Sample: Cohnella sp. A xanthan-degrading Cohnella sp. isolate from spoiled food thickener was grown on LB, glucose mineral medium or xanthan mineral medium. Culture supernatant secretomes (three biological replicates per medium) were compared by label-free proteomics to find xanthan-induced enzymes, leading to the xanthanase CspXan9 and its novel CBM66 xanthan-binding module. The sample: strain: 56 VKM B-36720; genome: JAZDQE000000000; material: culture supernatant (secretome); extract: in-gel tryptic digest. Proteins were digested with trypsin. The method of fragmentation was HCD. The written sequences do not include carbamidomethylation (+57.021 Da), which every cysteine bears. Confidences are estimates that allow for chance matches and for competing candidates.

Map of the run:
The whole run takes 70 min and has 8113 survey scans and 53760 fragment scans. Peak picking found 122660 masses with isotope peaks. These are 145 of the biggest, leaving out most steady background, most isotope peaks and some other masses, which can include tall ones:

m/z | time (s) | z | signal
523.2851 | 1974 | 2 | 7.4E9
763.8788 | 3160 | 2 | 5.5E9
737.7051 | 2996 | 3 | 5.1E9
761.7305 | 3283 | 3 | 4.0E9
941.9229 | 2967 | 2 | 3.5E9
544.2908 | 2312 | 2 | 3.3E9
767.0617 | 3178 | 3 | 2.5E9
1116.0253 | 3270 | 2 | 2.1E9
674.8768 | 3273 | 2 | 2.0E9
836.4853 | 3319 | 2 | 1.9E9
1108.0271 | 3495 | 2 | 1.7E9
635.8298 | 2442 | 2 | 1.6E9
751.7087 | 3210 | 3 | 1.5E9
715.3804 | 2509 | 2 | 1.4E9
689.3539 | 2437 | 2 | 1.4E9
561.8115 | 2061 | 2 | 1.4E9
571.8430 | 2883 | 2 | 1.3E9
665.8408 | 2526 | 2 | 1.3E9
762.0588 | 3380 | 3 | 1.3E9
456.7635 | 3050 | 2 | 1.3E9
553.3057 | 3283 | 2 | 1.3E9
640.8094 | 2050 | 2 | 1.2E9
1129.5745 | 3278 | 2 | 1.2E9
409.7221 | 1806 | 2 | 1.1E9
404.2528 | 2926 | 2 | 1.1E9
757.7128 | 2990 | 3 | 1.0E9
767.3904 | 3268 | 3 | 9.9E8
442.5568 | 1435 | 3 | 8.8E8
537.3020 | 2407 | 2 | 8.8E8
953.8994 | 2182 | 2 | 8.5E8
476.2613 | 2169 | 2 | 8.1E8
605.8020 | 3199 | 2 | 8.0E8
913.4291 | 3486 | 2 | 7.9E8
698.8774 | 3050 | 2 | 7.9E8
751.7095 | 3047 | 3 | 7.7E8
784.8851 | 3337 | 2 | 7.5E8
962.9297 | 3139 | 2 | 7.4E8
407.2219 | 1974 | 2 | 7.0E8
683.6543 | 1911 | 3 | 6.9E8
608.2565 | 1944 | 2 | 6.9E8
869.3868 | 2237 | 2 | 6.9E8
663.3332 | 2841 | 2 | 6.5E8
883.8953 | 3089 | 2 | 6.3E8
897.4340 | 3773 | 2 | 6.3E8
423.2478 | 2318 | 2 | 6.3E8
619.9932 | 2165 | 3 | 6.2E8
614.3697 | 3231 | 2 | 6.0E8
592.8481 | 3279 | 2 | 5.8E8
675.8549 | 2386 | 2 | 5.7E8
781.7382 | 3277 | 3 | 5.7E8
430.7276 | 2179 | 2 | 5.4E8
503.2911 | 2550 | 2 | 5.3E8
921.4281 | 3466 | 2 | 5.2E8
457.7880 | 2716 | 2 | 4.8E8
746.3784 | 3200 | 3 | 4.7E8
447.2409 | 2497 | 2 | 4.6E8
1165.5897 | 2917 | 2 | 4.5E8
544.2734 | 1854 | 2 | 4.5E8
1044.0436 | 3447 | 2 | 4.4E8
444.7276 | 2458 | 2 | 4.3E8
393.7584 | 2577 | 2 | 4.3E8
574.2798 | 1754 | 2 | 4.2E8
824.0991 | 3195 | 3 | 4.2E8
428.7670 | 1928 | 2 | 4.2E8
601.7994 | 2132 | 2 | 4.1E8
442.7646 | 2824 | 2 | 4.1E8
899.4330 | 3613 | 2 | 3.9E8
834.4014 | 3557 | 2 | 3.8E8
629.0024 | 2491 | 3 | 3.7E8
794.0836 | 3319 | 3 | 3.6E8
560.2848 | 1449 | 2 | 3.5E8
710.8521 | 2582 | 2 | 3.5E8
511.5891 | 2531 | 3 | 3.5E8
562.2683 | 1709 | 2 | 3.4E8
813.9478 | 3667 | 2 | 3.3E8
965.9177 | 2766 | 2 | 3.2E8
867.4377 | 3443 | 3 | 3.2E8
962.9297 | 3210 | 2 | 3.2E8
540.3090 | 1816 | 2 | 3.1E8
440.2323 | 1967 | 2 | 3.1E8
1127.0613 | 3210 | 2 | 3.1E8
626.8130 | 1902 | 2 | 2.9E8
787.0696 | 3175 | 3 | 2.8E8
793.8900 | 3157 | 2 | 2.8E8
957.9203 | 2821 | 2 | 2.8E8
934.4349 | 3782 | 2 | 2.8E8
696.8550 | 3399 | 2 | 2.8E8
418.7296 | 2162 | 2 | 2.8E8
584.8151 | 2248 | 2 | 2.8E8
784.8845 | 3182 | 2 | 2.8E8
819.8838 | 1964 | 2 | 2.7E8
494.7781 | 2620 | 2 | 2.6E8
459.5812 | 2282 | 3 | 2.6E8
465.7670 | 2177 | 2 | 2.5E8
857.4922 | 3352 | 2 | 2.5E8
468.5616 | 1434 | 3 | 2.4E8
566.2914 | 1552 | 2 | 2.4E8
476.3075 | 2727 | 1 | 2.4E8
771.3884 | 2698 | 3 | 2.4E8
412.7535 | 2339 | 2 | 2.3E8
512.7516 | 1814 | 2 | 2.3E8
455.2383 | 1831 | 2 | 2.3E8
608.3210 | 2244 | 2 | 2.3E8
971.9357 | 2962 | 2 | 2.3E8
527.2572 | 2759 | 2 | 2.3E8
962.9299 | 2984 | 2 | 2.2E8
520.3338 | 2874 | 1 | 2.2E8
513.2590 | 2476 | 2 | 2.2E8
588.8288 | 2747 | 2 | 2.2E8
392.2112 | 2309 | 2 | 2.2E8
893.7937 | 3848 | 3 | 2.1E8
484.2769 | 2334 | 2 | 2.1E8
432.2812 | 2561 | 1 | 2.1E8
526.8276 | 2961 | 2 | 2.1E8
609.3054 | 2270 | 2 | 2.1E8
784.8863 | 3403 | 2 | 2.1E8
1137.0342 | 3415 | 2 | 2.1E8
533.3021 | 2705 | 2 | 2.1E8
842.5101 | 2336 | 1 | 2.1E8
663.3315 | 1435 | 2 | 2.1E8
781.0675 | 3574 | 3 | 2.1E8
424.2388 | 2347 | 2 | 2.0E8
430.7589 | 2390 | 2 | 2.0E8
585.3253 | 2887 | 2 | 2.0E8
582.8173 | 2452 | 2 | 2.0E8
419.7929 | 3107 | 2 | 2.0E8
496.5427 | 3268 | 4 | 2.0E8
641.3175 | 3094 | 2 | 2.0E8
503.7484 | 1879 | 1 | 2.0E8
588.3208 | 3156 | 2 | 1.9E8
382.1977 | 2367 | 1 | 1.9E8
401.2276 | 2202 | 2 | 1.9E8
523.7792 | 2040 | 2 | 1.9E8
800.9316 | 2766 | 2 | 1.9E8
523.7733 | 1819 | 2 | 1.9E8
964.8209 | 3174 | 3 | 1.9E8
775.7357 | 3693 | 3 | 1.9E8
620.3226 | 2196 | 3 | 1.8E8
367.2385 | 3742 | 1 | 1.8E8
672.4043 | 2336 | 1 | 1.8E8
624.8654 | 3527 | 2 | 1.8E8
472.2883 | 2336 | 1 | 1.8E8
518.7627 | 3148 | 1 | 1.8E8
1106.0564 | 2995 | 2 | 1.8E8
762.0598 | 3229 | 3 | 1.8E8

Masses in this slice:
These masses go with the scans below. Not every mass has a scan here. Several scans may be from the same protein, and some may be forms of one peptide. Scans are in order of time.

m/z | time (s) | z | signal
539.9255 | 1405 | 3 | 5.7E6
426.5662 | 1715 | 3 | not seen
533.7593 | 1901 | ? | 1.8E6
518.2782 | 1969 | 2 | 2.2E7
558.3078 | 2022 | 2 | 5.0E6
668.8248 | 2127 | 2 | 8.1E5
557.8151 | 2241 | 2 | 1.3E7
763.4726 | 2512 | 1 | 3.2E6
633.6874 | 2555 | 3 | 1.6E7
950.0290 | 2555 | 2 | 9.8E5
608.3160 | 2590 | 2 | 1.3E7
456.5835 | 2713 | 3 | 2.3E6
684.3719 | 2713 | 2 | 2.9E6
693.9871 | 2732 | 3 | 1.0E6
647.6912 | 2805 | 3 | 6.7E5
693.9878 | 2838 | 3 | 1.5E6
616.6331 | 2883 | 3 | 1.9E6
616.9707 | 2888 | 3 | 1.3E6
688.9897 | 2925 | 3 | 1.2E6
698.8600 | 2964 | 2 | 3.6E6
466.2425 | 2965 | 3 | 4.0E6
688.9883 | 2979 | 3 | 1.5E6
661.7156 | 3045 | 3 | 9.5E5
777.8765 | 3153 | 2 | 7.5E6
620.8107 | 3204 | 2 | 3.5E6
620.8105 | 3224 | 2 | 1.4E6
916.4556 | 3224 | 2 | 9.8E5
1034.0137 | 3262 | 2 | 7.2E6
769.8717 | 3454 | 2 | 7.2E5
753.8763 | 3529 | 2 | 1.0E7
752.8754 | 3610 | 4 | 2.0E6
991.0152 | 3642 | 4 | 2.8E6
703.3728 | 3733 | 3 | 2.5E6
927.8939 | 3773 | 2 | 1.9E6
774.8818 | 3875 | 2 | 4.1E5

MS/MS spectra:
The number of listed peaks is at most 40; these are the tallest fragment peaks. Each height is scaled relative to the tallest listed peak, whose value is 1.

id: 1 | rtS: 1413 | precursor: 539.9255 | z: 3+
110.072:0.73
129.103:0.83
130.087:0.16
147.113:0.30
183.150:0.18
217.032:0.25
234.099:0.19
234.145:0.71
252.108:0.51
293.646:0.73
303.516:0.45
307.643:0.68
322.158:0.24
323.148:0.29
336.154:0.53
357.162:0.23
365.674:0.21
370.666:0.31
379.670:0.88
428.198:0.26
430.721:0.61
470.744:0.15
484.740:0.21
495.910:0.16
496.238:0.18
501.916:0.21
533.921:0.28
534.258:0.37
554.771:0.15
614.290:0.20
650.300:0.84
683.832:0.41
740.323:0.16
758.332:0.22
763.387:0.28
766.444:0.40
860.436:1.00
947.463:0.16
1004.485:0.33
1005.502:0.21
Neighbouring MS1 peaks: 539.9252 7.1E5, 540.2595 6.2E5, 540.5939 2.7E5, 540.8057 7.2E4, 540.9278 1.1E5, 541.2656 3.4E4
Marked peaks: none made
Likeliest peptide: no peptide assigned

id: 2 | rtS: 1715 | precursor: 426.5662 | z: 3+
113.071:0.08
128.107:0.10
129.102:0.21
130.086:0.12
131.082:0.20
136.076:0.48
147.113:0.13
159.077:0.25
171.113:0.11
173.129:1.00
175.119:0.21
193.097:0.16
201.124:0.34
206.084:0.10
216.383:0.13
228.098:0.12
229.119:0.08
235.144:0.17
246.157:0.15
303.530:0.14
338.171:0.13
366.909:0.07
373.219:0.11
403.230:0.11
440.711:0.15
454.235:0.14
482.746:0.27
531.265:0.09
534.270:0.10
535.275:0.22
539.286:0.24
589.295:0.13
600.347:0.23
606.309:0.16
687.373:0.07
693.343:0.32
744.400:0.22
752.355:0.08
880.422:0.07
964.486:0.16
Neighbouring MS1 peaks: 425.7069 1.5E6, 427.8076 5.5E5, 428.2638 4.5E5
Marked peaks: y1 (147.113), y3 2+ (131.082), y6 (600.347), y7 (687.373), y8 (744.400), y9 2+ (454.235), y10 (964.486), y10 2+ (482.746), y11 2+ (539.286), b2 (201.124), y1-H2O (129.102), y1-NH3 (130.086), a2 (173.129), int. IG (171.113), immonium Y (136.076)
Likeliest peptide: TVIGYGSPNKGGK
Estimated probability: 99%
From: Transketolase (tkt, A0ABT6TK61, Cohnella hashimotonis)

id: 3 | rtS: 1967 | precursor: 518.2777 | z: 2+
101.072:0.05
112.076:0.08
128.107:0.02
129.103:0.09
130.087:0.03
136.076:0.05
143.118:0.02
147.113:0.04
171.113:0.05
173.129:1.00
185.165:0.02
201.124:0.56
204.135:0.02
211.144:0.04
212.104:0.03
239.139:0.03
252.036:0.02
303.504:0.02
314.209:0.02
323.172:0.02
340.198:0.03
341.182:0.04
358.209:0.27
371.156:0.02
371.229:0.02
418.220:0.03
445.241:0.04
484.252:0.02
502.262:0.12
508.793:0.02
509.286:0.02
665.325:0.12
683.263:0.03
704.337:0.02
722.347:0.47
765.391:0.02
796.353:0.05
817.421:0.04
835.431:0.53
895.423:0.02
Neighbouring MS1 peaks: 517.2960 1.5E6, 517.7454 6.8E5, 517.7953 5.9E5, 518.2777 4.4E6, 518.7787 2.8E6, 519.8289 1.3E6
Against scan 2, the neutral mass is about 242.14 Da lighter. Recurring here: scan 2's b2 and y1. Shifted by that mass, divided by the ion's charge: scan 2's y6 to 358.209 (y3 here), y7 to 445.241 (y4 here), y8 to 502.262 (y5 here), y10 to 722.347 (y7 here), y11 2+ to 418.220 (y8 2+ here).
Marked peaks: y1 (147.113), y3 (358.209), y4 (445.241), y5 (502.262), y6 (665.325), y7 (722.347), y8 (835.431), y8 2+ (418.220), b2 (201.124), b3 (314.209), b4 (371.229), y1-H2O (129.103), y1-NH3 (130.087), y3-H2O (340.198), y3-NH3 (341.182), y5-H2O (484.252), y7-H2O (704.337), y8-H2O (817.421), a2 (173.129), int. IG-CO (143.118), int. IG (171.113), int. PN (212.104), immonium Y (136.076)
Likeliest peptide: TVIGYGSPNK
Estimated probability: 99%
From: Transketolase (tkt, A0ABT6TK61, Cohnella hashimotonis)

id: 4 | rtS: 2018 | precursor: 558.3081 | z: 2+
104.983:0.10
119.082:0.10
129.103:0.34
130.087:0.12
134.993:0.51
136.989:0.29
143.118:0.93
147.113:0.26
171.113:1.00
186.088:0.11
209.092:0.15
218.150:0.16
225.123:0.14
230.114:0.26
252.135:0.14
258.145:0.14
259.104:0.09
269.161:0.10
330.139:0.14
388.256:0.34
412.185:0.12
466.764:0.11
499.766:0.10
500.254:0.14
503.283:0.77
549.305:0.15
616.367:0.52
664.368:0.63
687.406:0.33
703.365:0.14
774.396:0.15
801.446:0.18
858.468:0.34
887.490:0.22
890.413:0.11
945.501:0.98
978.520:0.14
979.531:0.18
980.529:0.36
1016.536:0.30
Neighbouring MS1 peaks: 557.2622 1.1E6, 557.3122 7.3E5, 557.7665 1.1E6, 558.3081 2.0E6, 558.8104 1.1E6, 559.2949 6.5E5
Marked peaks: y1 (147.113), y2 (218.150), y4 (388.256), y5 (503.283), y6 (616.367), y7 (687.406), y8 (801.446), y9 (858.468), y10 (945.501), y11 (1016.536), b2 (171.113), b3 (258.145), y1-H2O (129.103), y1-NH3 (130.087), y11-H2O 2+ (499.766), b5-NH3 (412.185), a2 (143.118), prec-H2O 2+ (549.305), int. NA (186.088), int. SGN (259.104), int. ASGN (330.139)
Likeliest peptide: VASGNALN[+0.9840]GLAK
Estimated probability: 80%
Lower-ranked matches: VASGNAIN[+0.9840]GLAK, 15%
Mass alone cannot separate the I and L versions.
From: Transketolase (tkt, A0ABT6TK61, Cohnella hashimotonis)

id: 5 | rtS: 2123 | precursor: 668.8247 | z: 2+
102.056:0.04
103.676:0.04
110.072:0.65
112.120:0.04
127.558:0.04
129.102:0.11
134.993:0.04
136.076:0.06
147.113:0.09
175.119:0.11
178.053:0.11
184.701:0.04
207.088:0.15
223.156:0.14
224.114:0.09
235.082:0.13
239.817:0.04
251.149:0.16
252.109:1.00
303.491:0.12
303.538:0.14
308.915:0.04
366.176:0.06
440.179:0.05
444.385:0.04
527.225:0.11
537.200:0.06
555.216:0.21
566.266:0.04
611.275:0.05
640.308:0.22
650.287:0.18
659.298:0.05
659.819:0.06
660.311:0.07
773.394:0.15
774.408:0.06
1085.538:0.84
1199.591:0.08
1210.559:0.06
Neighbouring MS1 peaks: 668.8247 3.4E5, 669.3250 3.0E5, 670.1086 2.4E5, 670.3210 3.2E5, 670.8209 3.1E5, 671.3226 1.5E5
Marked peaks: y1 (175.119), y6 (773.394), y9 (1085.538), y10 (1199.591), b2 (252.109), b2-NH3 (235.082), a2 (224.114), prec-H2O 2+ (659.819), prec-NH3 2+ (660.311), immonium H (110.072)
Likeliest peptide: HNPSQPSWIDR
Estimated probability: 90%
From: Transketolase (tkt, A0ABT6TK61, Cohnella hashimotonis)

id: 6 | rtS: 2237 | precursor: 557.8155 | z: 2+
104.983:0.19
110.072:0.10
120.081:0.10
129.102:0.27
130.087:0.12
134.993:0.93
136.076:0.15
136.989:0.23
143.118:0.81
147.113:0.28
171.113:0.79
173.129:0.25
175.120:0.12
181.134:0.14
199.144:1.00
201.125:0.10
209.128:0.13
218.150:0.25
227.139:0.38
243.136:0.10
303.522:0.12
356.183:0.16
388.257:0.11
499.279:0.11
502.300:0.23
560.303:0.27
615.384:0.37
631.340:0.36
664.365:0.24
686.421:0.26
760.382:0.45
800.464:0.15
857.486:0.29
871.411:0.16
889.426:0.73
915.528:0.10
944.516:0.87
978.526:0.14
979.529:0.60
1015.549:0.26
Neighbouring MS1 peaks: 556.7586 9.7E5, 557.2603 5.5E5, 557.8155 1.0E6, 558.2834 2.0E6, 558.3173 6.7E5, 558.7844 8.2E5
Marked peaks: y1 (147.113), y2 (218.150), y4 (388.257), y5 (502.300), y6 (615.384), y7 (686.421), y8 (800.464), y9 (857.486), y10 (944.516), y11 (1015.549), b2 (171.113), y1-H2O (129.102), y1-NH3 (130.087), y2-NH3 (201.125), y11-H2O 2+ (499.279), a2 (143.118)
Likeliest peptide: VASGNALNGLAK
Estimated probability: 80%
Lower-ranked matches: VASGNAINGLAK, 20%
Mass alone cannot separate the I and L versions.
From: Transketolase (tkt, A0ABT6TK61, Cohnella hashimotonis)

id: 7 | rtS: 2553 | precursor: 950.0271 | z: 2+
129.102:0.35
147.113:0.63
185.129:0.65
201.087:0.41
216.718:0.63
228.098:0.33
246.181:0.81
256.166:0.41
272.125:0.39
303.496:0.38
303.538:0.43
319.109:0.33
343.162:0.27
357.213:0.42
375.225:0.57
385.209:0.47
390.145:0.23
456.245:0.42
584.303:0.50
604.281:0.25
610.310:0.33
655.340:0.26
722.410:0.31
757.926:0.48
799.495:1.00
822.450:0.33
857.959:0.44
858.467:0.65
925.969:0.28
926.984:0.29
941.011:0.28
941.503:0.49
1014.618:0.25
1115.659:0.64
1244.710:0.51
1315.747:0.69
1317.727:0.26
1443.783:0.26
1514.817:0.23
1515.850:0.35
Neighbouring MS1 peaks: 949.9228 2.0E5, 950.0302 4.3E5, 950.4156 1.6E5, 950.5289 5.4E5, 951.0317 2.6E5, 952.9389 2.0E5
Marked peaks: y1 (147.113), y2 (246.181), y3 (375.225), y7 (799.495), y9 (1014.618), y10 (1115.659), y11 (1244.710), y12 (1315.747), y13 2+ (722.410), y14 2+ (757.926), y15 2+ (822.450), y16 2+ (857.959), b2 (185.129), b3 (256.166), b4 (385.209), b5 (456.245), b6 (584.303), b7 (655.340), y1-H2O (129.102), y3-H2O (357.213), prec-H2O 2+ (941.011), prec-NH3 2+ (941.503), int. AE (201.087), int. AEA (272.125), y16 2+ 13C (858.467)
Likeliest peptide: AIAEAQAETSKPTLIEVK
Estimated probability: 99%
From: Transketolase (tkt, A0ABT6TK61, Cohnella hashimotonis)

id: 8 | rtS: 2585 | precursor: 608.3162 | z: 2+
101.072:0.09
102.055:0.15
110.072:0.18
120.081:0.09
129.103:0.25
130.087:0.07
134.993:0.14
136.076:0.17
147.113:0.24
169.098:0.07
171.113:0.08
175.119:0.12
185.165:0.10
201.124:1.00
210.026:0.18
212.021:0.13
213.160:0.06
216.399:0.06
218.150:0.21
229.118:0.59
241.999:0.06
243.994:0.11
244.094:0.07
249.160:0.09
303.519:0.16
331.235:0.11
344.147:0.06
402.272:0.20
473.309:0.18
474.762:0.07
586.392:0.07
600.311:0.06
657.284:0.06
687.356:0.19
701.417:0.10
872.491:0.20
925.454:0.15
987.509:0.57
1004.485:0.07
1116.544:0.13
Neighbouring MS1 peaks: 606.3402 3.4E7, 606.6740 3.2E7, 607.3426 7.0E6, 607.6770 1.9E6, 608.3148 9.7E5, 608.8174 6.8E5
Marked peaks: y1 (147.113), y2 (218.150), y3 (331.235), y4 (402.272), y5 (473.309), y6 (586.392), y7 (701.417), y9 (872.491), y10 (987.509), y11 (1116.544), b2 (229.118), b3 (344.147), y1-H2O (129.103), y1-NH3 (130.087), a2 (201.124), immonium E (102.055)
Likeliest peptide: VEDGNDLAALAK
Estimated probability: 99%
From: Transketolase (tkt, A0ABT6TK61, Cohnella hashimotonis)

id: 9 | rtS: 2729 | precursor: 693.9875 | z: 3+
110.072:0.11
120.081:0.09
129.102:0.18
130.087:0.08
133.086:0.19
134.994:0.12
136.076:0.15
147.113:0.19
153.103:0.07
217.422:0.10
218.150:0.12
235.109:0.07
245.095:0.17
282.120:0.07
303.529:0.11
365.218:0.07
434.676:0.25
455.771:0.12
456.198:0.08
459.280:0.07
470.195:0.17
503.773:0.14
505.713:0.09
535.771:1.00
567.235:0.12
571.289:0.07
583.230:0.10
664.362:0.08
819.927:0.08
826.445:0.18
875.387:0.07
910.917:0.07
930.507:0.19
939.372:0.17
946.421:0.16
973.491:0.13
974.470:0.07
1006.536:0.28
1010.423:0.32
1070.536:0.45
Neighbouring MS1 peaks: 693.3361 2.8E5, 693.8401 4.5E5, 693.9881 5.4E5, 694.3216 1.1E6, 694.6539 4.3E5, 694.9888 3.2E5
Marked peaks: y1 (147.113), y2 (218.150), y3 (365.218), y7 (826.445), y8 (973.491), y9 (1070.536), y9 2+ (535.771), y10 2+ (571.289), b3 (282.120), b6 (567.235), b9 2+ (434.676), b10 2+ (470.195), b11 (1010.423), b11 2+ (505.713), y1-H2O (129.102), y1-NH3 (130.087), y9-CH4SO (1006.536), y9-CH4SO 2+ (503.773), b10-CH4SO (875.387), b11-CH4SO (946.421), int. PM[+15.9949] (245.095), immonium H (110.072), immonium F (120.081), immonium Y (136.076)
Likeliest peptide: SGHPGMPM[+15.9949]GAAPM[+15.9949]GYQLFAK
Estimated probability: 65%
Lower-ranked matches: SGHPGM[+15.9949]PMGAAPM[+15.9949]GYQLFAK, 30%
Same sequence; the site is what is uncertain.
From: Transketolase (tkt, A0ABT6TK61, Cohnella hashimotonis)

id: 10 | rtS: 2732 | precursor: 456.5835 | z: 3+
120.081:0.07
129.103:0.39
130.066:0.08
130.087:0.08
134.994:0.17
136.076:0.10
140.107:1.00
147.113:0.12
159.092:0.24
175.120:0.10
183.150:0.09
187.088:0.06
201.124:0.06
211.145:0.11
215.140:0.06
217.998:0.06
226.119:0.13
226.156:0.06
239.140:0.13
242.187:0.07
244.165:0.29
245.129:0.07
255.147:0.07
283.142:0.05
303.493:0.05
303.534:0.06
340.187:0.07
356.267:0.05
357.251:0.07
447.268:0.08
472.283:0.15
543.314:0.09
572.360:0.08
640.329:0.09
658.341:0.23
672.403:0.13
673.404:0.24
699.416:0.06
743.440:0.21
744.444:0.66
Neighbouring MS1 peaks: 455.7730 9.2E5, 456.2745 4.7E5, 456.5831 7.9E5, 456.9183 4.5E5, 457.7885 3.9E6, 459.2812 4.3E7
Marked peaks: y1 (147.113), y2 (244.165), y3 (357.251), y5 (543.314), y6 (658.341), b2 (242.187), y1-H2O (129.103), y1-NH3 (130.087), y2-H2O (226.156), y6-H2O (640.329), int. PQG (283.142), immonium W (159.092)
Likeliest peptide: KLPQGWDADLPK
Estimated probability: 99%
From: Transketolase (tkt, A0ABT6TK61, Cohnella hashimotonis)

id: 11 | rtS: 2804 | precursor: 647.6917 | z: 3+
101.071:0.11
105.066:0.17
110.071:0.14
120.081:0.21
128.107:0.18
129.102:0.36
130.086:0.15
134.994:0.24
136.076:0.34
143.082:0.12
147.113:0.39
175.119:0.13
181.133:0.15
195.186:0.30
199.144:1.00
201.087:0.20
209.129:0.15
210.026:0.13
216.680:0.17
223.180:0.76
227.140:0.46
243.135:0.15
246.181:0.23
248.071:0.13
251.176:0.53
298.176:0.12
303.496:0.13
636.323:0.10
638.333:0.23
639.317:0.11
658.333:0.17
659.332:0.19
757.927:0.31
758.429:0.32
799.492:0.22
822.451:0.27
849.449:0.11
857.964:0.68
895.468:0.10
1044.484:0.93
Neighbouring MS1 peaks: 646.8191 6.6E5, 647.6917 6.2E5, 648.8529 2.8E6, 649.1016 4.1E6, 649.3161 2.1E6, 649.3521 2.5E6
Marked peaks: y1 (147.113), y2 (246.181), y7 (799.492), y14 2+ (757.927), y15 2+ (822.451), y16 2+ (857.964), b2 (227.140), b3 (298.176), y1-H2O (129.102), y1-NH3 (130.086), y16-NH3 2+ (849.449), b2-H2O (209.129), a2 (199.144), immonium Q (101.071), y14 2+ 13C (758.429)
Likeliest peptide: [+42.0106]-AIAEAQAETSKPTLIEVK
Estimated probability: 35%
From: Transketolase (tkt, A0ABT6TK61, Cohnella hashimotonis), if the peptide is right

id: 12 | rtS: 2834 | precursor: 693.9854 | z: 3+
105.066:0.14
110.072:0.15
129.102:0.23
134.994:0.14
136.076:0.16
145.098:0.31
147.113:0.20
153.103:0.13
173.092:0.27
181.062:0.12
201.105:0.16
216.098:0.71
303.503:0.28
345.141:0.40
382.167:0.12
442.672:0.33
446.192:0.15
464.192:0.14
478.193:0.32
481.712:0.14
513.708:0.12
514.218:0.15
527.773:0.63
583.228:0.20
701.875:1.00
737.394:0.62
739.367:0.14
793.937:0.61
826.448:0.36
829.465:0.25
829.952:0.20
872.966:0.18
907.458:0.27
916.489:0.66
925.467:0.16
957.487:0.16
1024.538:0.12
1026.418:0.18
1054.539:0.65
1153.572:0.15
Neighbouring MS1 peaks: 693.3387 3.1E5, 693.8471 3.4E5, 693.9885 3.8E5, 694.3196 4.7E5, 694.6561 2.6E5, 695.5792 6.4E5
Marked peaks: y1 (147.113), y7 (826.448), y8 (957.487), y9 (1054.539), y9 2+ (527.773), b6 (583.228), b9 2+ (442.672), b10 2+ (478.193), b11 (1026.418), b11 2+ (513.708), y1-H2O (129.102), immonium H (110.072), immonium Y (136.076)
Likeliest peptide: SGHPGM[+15.9949]PM[+15.9949]GAAPMGYQLFAK
Estimated probability: 90%
From: Transketolase (tkt, A0ABT6TK61, Cohnella hashimotonis)

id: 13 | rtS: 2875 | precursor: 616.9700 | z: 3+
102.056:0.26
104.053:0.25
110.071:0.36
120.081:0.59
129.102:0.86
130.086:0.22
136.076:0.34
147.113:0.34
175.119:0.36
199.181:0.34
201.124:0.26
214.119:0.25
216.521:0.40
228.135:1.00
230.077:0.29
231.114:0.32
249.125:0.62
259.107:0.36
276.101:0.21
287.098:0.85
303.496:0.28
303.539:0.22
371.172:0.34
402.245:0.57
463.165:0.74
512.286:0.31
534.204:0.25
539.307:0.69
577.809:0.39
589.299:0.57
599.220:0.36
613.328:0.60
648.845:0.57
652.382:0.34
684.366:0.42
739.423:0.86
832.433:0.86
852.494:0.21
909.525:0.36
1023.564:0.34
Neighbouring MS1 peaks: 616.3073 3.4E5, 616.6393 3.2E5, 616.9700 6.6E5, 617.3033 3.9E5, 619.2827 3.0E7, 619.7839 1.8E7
Marked peaks: y1 (175.119), y4 (402.245), y5 (539.307), y6 (652.382), y7 (739.423), y8 (852.494), y9 (909.525), y10 (1023.564), y10 2+ (512.286), y11 2+ (577.809), y12 2+ (613.328), y13 2+ (648.845), y14 2+ (684.366), b2-H2O (259.107), b4-H2O (463.165), b5-H2O (534.204), a1 (102.056), a2 (249.125), int. IS (201.124), int. AAA (214.119), int. GGL (228.135), int. GM[+15.9949]A (276.101), immonium M (104.053), immonium H (110.071), immonium F (120.081)
Likeliest peptide: EFGM[+15.9949]AAAMNGISLHGGLR as its M+1 isotope
Estimated probability: 99%
From: Transketolase (tkt, A0ABT6TK61, Cohnella hashimotonis)

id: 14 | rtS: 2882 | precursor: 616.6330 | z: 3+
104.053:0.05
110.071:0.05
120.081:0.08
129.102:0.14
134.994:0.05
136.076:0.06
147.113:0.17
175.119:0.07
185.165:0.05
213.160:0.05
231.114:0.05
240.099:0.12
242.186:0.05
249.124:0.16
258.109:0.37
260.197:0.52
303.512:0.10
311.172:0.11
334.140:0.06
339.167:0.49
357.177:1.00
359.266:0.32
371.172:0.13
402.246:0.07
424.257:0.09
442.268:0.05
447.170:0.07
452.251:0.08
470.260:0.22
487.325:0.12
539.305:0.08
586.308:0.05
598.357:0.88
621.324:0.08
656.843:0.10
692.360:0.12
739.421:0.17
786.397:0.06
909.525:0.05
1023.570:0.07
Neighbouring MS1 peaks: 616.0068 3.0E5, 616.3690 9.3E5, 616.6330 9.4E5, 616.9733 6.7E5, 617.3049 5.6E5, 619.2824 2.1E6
Marked peaks: y1 (175.119), y4 (402.246), y5 (539.305), y7 (739.421), y9 (909.525), y10 (1023.570), y12 2+ (621.324), y13 2+ (656.843), y14 2+ (692.360), y16 2+ (786.397), b3 (334.140), b4-H2O (447.170), a2 (249.124), immonium M (104.053), immonium H (110.071), immonium F (120.081)
Likeliest peptide: EFGMAAAM[+15.9949]NGISLHGGLR
Estimated probability: 99%
From: Transketolase (tkt, A0ABT6TK61, Cohnella hashimotonis)

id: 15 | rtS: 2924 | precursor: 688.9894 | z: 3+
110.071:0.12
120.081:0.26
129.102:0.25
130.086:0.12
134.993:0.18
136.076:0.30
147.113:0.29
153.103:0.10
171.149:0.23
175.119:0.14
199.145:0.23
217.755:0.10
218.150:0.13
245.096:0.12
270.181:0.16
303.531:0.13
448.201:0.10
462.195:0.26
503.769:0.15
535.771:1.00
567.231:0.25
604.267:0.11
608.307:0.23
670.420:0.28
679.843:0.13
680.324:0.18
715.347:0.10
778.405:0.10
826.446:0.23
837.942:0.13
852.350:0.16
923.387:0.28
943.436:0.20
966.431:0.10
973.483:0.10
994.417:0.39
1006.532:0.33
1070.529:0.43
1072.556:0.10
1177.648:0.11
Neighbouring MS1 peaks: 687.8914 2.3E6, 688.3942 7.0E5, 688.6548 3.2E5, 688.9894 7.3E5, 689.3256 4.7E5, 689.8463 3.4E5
Marked peaks: y1 (147.113), y2 (218.150), y7 (826.446), y8 (973.483), y9 (1070.529), y9 2+ (535.771), b6 (567.231), b9 (852.350), b10 (923.387), b10 2+ (462.195), b11 (994.417), y1-H2O (129.102), y1-NH3 (130.086), y9-CH4SO (1006.532), y9-CH4SO 2+ (503.769), a11 (966.431), int. PM[+15.9949] (245.096), immonium H (110.071), immonium F (120.081), immonium Y (136.076)
Likeliest peptide: SGHPGMPMGAAPM[+15.9949]GYQLFAK as its M+1 isotope
Estimated probability: 90%
From: Transketolase (tkt, A0ABT6TK61, Cohnella hashimotonis)

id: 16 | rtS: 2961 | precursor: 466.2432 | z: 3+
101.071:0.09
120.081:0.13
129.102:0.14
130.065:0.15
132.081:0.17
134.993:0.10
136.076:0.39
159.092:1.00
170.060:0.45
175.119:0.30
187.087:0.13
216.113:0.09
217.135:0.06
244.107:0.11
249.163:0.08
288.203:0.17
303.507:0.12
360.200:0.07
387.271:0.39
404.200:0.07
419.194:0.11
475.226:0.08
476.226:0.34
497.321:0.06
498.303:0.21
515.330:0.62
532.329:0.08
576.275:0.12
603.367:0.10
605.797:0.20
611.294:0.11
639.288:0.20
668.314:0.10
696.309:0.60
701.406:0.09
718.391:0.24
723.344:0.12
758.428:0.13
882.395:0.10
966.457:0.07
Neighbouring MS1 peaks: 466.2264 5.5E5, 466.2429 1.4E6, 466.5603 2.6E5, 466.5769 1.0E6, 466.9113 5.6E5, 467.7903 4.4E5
Marked peaks: y1 (175.119), y2 (288.203), y3 (387.271), y4 (515.330), y5 (701.406), y6 (758.428), b4 (476.226), b5 (639.288), b6 (696.309), b7 (882.395), y4-H2O (497.321), y4-NH3 (498.303), a5 (611.294), a6 (668.314), int. GW-CO (216.113), int. GW (244.107), immonium Q (101.071), immonium F (120.081), immonium Y (136.076), immonium W (159.092)
Likeliest peptide: RFDGYGWQVLR
Estimated probability: 99%
From: Transketolase (tkt, A0ABT6TK61, Cohnella hashimotonis)
Likely co-fragmented peptide: WPFDKFTDANR [z=3] - y3 (360.200), y4 (475.226), y5 (576.275), y6 (723.344), y8 (966.457)

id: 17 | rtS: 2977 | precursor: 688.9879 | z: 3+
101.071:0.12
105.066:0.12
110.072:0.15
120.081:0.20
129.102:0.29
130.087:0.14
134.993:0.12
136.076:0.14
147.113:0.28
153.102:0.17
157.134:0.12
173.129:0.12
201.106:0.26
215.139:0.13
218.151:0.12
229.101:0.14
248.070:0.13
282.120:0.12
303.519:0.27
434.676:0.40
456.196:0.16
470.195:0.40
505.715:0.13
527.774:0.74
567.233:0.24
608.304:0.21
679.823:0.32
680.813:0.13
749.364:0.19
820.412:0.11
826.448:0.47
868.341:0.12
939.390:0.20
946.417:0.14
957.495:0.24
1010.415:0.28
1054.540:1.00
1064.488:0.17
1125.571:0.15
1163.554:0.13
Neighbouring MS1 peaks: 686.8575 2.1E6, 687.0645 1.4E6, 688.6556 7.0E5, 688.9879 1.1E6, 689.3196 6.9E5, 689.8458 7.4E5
Marked peaks: y1 (147.113), y2 (218.151), y7 (826.448), y8 (957.495), y9 (1054.540), y9 2+ (527.774), y10 (1125.571), y14 2+ (749.364), b3 (282.120), b6 (567.233), b9 (868.341), b9 2+ (434.676), b10 (939.390), b10 2+ (470.195), b11 (1010.415), b11 2+ (505.715), y1-H2O (129.102), y1-NH3 (130.087), b11-CH4SO (946.417), int. MP-CO (201.106), int. MP (229.101), immonium Q (101.071), immonium H (110.072), immonium F (120.081), immonium Y (136.076)
Likeliest peptide: SGHPGMPM[+15.9949]GAAPMGYQLFAK as its M+1 isotope
Estimated probability: 85%
From: Transketolase (tkt, A0ABT6TK61, Cohnella hashimotonis)

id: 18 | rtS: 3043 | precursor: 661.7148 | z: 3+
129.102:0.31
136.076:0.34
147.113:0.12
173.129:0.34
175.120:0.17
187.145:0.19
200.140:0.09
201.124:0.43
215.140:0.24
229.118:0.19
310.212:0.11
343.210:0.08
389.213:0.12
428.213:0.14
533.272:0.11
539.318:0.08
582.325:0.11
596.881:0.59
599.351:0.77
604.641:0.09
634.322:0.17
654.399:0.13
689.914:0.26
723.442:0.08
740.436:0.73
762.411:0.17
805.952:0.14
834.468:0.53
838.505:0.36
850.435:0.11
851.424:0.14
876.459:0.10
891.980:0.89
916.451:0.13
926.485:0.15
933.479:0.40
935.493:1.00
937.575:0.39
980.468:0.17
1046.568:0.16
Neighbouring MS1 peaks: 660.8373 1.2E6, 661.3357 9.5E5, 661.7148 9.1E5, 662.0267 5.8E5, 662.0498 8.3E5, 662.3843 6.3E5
Marked peaks: none made
Likeliest peptide: unassigned

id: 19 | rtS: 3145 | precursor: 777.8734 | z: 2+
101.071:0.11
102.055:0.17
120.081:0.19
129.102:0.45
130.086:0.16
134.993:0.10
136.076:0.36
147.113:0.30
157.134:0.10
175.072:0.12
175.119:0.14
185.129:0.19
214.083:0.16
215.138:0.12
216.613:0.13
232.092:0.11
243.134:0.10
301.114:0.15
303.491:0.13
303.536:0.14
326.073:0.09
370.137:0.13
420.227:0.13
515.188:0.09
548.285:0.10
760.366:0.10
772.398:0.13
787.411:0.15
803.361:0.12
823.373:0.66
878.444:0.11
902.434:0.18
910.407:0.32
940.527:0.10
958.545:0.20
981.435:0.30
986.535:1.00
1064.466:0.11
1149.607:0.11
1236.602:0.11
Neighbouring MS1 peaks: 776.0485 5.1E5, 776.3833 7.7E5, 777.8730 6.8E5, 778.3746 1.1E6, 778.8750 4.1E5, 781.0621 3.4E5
Marked peaks: y1 (175.119), y6 (823.373), y7 (910.407), y8 (981.435), b2 (185.129), a2 (157.134), immonium E (102.055), immonium F (120.081)
Likeliest peptide: LAIEM[+15.9949]ASPFGW[+31.9898]ER
Estimated probability: 35%
From: Transketolase (tkt, A0ABT6TK61, Cohnella hashimotonis), if the peptide is right

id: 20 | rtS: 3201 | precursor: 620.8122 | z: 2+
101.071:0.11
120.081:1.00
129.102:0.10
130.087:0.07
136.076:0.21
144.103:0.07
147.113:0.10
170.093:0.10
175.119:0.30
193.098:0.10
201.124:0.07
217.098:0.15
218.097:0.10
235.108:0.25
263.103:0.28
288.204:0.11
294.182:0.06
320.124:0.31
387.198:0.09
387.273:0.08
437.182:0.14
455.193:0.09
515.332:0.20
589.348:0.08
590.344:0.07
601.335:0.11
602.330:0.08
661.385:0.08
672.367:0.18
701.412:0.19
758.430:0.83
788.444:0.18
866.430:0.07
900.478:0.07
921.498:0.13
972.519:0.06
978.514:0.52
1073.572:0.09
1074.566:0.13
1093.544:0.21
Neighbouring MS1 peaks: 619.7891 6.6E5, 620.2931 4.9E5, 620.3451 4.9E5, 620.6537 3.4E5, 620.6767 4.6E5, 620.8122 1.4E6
Relative to scan 16, this peptide measures about 156.10 Da lighter. Shared peaks include scan 16's y1, y2, y3, y4, y5 and y6. Shifted by that mass: scan 16's b4 to 320.124 (b3 here).
Marked peaks: y1 (175.119), y2 (288.204), y3 (387.273), y4 (515.332), y5 (701.412), y6 (758.430), y7 (921.498), y8 (978.514), y9 (1093.544), b2 (263.103), b3 (320.124), a2 (235.108), immonium Q (101.071), immonium F (120.081), immonium Y (136.076)
Likeliest peptide: FDGYGWQVLR
Estimated probability: 99%
From: Transketolase (tkt, A0ABT6TK61, Cohnella hashimotonis)

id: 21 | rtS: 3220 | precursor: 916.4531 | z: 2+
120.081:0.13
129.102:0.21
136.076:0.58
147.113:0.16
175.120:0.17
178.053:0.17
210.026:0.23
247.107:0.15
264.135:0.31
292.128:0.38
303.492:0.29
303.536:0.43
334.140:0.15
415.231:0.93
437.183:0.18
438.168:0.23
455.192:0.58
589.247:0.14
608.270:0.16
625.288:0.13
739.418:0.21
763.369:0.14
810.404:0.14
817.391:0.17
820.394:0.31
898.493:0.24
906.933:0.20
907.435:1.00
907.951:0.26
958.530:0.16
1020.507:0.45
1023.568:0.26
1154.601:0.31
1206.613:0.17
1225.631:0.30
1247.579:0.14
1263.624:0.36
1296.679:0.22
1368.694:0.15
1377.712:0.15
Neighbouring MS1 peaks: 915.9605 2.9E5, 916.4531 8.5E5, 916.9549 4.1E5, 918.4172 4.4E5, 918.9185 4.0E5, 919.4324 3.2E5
Relative to scan 14, the neutral mass is about 15.99 Da lighter. Recurring here: scan 14's b3, y1, y7 and y10.
Marked peaks: y1 (175.120), y7 (739.418), y10 (1023.568), y11 (1154.601), y12 (1225.631), y13 (1296.679), b3 (334.140), b6-H2O (589.247), b17-H2O 2+ (820.394), prec-H2O 2+ (907.435), prec-NH3 2+ (907.951), immonium F (120.081)
Likeliest peptide: EFGMAAAMNGISLHGGLR
Estimated probability: 90%
From: Transketolase (tkt, A0ABT6TK61, Cohnella hashimotonis)

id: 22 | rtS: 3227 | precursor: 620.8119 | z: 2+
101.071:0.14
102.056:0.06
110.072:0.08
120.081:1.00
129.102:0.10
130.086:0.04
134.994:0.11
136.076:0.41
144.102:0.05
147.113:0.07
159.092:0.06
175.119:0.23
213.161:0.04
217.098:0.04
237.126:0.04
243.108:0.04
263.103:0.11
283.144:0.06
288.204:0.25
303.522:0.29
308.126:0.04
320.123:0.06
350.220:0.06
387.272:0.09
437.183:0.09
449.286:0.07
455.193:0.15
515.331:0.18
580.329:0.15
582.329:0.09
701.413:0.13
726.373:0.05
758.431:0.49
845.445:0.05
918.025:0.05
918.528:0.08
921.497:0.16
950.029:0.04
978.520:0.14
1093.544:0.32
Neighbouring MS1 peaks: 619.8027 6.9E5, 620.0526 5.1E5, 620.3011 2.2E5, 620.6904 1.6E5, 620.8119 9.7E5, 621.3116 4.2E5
Same precursor as scan 20 and at about the same time. The peaks in common include scan 20's y2, y3, y4, y5, y6, y7, y8 and y9.
Marked peaks: y1 (175.119), y2 (288.204), y3 (387.272), y4 (515.331), y5 (701.413), y6 (758.431), y7 (921.497), y8 (978.520), y9 (1093.544), b2 (263.103), b3 (320.123), int. VL (213.161), immonium Q (101.071), immonium F (120.081), immonium Y (136.076), immonium W (159.092)
Likeliest peptide: FDGYGWQVLR
Estimated probability: 99%
From: Transketolase (tkt, A0ABT6TK61, Cohnella hashimotonis)

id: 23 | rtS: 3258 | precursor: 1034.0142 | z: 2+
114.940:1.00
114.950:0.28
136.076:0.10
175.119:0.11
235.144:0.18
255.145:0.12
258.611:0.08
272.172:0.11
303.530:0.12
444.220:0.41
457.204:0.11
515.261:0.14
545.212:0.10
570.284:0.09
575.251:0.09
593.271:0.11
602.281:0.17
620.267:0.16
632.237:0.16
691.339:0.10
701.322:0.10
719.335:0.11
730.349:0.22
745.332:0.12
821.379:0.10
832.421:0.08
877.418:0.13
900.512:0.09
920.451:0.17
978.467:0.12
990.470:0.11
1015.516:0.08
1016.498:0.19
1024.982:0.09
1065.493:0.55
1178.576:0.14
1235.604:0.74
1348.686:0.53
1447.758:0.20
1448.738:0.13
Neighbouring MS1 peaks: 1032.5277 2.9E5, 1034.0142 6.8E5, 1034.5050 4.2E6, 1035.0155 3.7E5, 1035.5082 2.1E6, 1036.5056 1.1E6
Marked peaks: y1 (175.119), y4 (444.220), y5 (515.261), y8 (730.349), y9 (877.418), y10 (978.467), y11 (1065.493), y12 (1178.576), y13 (1235.604), y14 (1348.686), y15 (1447.758), b7 (620.267), b8 (719.335), b9 (832.421), b8-H2O (701.322), a2 (235.144), a8 (691.339), immonium Y (136.076)
Likeliest peptide: YVGDGGAVLGISTFGASAPGDR
Estimated probability: 99%
From: Transketolase (tkt, A0ABT6TK61, Cohnella hashimotonis)

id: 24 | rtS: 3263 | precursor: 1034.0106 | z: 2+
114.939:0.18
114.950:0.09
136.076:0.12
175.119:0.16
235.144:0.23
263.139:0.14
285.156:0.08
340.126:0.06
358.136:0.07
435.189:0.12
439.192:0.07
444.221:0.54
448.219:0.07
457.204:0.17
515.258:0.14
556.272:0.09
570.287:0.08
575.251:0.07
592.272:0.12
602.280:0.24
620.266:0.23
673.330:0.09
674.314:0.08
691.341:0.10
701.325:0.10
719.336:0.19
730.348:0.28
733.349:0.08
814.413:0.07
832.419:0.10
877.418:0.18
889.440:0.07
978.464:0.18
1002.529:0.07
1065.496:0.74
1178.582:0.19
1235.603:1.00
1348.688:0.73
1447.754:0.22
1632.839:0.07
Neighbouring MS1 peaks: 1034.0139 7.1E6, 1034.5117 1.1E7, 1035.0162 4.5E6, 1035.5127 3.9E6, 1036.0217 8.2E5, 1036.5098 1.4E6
Same precursor as scan 23 and at about the same time. Shared peaks include scan 23's y8, y9, y10, y11, y12, y13, y14 and y15.
Marked peaks: y1 (175.119), y4 (444.221), y5 (515.258), y7 (673.330), y8 (730.348), y9 (877.418), y10 (978.464), y11 (1065.496), y12 (1178.582), y13 (1235.603), y14 (1348.688), y15 (1447.754), y18 (1632.839), b2 (263.139), b4 (435.189), b7 (620.266), b8 (719.336), b9 (832.419), b10 (889.440), b11 (1002.529), b8-H2O (701.325), b9-H2O (814.413), a2 (235.144), a7 (592.272), a8 (691.341), int. GGAV (285.156), immonium Y (136.076)
Likeliest peptide: YVGDGGAVLGISTFGASAPGDR
Estimated probability: 99%
From: Transketolase (tkt, A0ABT6TK61, Cohnella hashimotonis)

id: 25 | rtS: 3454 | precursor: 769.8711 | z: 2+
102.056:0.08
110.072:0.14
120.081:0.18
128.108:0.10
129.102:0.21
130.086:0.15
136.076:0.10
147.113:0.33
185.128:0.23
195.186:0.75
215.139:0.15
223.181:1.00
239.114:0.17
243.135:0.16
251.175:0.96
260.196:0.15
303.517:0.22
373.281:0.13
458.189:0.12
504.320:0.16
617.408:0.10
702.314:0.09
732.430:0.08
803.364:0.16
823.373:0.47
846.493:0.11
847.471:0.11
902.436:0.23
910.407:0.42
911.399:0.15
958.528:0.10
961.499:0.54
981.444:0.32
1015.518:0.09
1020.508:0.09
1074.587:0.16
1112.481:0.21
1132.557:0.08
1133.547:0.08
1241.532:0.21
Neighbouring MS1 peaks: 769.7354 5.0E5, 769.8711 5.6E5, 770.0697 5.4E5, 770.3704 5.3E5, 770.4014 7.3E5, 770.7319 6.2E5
Marked peaks: y6 (823.373), y7 (910.407), y8 (981.444), y9 (1112.481), y10 (1241.532), b2 (185.128), immonium E (102.056), immonium F (120.081)
Likeliest peptide: LAIEMASPFGW[+31.9898]ER
Estimated probability: 80%
From: Transketolase (tkt, A0ABT6TK61, Cohnella hashimotonis), if the peptide is right

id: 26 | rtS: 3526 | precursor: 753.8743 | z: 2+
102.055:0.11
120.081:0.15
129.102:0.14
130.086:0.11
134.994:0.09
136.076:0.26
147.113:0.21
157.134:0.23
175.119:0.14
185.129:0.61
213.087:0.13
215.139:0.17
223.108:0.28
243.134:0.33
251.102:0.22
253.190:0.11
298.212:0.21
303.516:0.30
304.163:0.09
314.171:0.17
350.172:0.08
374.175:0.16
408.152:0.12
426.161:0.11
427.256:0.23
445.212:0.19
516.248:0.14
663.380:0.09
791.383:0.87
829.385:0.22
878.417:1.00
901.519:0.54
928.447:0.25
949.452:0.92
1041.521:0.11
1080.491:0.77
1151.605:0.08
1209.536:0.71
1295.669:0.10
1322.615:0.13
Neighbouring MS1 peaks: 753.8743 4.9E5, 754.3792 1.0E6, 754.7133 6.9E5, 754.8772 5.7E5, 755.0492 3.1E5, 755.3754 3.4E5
Marked peaks: y1 (175.119), y2 (304.163), y6 (791.383), y7 (878.417), y8 (949.452), y9 (1080.491), y10 (1209.536), y11 (1322.615), b2 (185.129), b3 (298.212), b4 (427.256), a2 (157.134), int. IE-CO (215.139), int. IE (243.134), int. AIE (314.171), int. IEM (374.175), int. AIEM (445.212), immonium E (102.055), immonium F (120.081)
Likeliest peptide: LAIEMASPFGWER
Estimated probability: 99%
From: Transketolase (tkt, A0ABT6TK61, Cohnella hashimotonis)

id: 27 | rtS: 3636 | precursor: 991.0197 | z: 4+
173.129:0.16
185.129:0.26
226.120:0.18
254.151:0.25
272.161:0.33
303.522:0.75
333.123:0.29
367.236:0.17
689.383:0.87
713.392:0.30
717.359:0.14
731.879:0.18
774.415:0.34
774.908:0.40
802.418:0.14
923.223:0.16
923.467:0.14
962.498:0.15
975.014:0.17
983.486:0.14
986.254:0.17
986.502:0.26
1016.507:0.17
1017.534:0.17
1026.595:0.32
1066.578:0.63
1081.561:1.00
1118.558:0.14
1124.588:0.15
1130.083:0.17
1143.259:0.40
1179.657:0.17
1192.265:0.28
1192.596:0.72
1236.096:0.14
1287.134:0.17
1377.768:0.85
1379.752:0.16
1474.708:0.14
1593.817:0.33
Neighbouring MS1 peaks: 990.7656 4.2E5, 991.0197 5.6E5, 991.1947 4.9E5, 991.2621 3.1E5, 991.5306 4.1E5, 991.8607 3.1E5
Marked peaks: y9 (1026.595), y14 2+ (774.415), y30 3+ (1081.561), y32 3+ (1143.259), y33 3+ (1192.265), b2 (185.129), b3 (272.161), b7 (717.359), b3-H2O (254.151), b4-H2O (367.236), b18-NH3 2+ (962.498), prec-NH3 4+ (986.254), int. M[+15.9949]GQ (333.123), prec-NH3 4+ 13C (986.502), y33 3+ 13C (1192.596)
Likeliest peptide: LASIM[+15.9949]GQPVVYVLTHDSIAVGEDGPTHEPIEQLASIR as its M+2 isotope
Estimated probability: 60%
From: Transketolase (tkt, A0ABT6TK61, Cohnella hashimotonis), if the peptide is right

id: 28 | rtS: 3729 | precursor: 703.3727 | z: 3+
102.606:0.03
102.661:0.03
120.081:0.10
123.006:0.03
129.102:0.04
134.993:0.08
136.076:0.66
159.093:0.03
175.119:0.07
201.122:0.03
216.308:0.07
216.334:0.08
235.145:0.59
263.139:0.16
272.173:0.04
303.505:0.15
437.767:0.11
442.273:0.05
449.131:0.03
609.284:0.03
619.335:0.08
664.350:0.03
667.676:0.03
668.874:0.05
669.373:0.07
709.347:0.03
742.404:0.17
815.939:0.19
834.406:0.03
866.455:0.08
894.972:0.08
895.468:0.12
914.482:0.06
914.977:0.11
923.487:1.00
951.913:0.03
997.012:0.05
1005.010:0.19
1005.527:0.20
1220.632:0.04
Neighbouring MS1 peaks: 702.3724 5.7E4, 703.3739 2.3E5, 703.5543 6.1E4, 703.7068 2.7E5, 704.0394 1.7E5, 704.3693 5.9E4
Marked peaks: y1 (175.119), y4 (442.273), y7 2+ (437.767), y10 2+ (619.335), y11 2+ (668.874), y12 2+ (742.404), y13 2+ (815.939), y14 2+ (866.455), y15 2+ (894.972), y16 2+ (923.487), y17 2+ (1005.010), b2 (263.139), y10-NH3 (1220.632), y16-H2O 2+ (914.482), y16-NH3 2+ (914.977), a2 (235.145), immonium F (120.081), immonium Y (136.076), y11 2+ 13C (669.373), y15 2+ 13C (895.468)
Likeliest peptide: VYGGTFFVFTDYLRPAVR
Estimated probability: 99%
From: Transketolase (tkt, A0ABT6TK61, Cohnella hashimotonis)

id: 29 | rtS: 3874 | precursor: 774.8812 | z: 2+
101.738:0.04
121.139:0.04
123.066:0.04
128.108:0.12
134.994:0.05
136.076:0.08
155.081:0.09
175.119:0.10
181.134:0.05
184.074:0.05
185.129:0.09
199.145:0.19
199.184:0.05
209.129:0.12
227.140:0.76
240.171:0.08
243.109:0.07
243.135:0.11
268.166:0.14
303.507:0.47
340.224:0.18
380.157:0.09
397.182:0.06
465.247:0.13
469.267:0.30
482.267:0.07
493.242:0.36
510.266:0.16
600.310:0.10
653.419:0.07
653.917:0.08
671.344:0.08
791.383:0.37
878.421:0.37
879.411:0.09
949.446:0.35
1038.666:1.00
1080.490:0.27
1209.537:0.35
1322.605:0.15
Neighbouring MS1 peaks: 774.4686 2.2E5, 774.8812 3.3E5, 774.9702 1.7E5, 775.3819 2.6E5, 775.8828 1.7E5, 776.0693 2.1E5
Against scan 26, the neutral mass is about 42.01 Da heavier. Recurring here: scan 26's y1, y6, y7, y8, y9, y10 and y11. Moved by the same mass: that scan's b2 to 227.140, b3 to 340.224, b4 to 469.267.
Marked peaks: y1 (175.119), y6 (791.383), y7 (878.421), y8 (949.446), y9 (1080.490), y10 (1209.537), y11 (1322.605), b2 (227.140), b3 (340.224), b4 (469.267), b5 (600.310), b6 (671.344), b2-H2O (209.129), a1 (128.108), a2 (199.145), int. AI (185.129), int. IE (243.135)
Likeliest peptide: [+42.0106]-LAIEMASPFGWER
Estimated probability: 80%
From: Transketolase (tkt, A0ABT6TK61, Cohnella hashimotonis), if the peptide is right

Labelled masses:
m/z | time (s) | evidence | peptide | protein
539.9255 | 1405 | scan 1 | unknown | -
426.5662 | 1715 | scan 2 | TVIGYGSPNKGGK | tkt
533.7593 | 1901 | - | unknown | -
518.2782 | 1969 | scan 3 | TVIGYGSPNK | tkt
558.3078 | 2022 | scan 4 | VASGNALN[+0.9840]GLAK (I or L uncertain) | tkt
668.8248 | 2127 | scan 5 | HNPSQPSWIDR | tkt
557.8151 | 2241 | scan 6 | VASGNALNGLAK (I or L uncertain) | tkt
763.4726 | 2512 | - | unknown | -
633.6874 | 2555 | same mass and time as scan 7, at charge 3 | AIAEAQAETSKPTLIEVK | tkt
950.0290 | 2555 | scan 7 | AIAEAQAETSKPTLIEVK | tkt
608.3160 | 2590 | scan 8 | VEDGNDLAALAK | tkt
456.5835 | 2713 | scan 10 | KLPQGWDADLPK | tkt
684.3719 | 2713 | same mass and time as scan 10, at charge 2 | KLPQGWDADLPK | tkt
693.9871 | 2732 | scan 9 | SGHPGMPM[+15.9949]GAAPM[+15.9949]GYQLFAK (site uncertain) | tkt
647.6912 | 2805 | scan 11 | [+42.0106]-AIAEAQAETSKPTLIEVK (only a guess) | tkt, if the peptide is right
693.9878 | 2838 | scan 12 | SGHPGM[+15.9949]PM[+15.9949]GAAPMGYQLFAK | tkt
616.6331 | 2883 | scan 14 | EFGMAAAM[+15.9949]NGISLHGGLR | tkt
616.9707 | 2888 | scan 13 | EFGM[+15.9949]AAAMNGISLHGGLR as its M+1 isotope | tkt
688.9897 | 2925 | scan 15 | SGHPGMPMGAAPM[+15.9949]GYQLFAK as its M+1 isotope | tkt
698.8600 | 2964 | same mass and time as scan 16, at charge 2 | RFDGYGWQVLR | tkt
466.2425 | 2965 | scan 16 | RFDGYGWQVLR | tkt
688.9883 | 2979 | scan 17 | SGHPGMPM[+15.9949]GAAPMGYQLFAK as its M+1 isotope | tkt
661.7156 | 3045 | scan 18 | unknown | -
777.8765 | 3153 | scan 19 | LAIEM[+15.9949]ASPFGW[+31.9898]ER (only a guess) | tkt, if the peptide is right
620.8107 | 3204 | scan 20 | FDGYGWQVLR | tkt
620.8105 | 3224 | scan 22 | FDGYGWQVLR | tkt
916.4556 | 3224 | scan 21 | EFGMAAAMNGISLHGGLR | tkt
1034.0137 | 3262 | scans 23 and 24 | YVGDGGAVLGISTFGASAPGDR | tkt
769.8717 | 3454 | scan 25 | LAIEMASPFGW[+31.9898]ER (uncertain) | tkt, if the peptide is right
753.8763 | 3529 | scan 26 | LAIEMASPFGWER | tkt
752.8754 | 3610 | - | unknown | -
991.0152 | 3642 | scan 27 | LASIM[+15.9949]GQPVVYVLTHDSIAVGEDGPTHEPIEQLASIR as its M+2 isotope (uncertain) | tkt, if the peptide is right
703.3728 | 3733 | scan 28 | VYGGTFFVFTDYLRPAVR | tkt
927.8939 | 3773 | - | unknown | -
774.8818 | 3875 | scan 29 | [+42.0106]-LAIEMASPFGWER (uncertain) | tkt, if the peptide is right

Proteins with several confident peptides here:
- Scans 2, 3, 4, 5, 6, 7, 8, 9, 10, 12, 13, 14, 15, 16, 17, 20, 21, 22, 23, 24, 26 and 28: 14 peptides of Transketolase (tkt, A0ABT6TK61, Cohnella hashimotonis). These scans cover residues 29-48, 52-62, 209-262, 341-352, 364-375, 417-452 and 616-650 of its 670 residues. Scans 11, 19, 25, 27 and 29 may belong here too.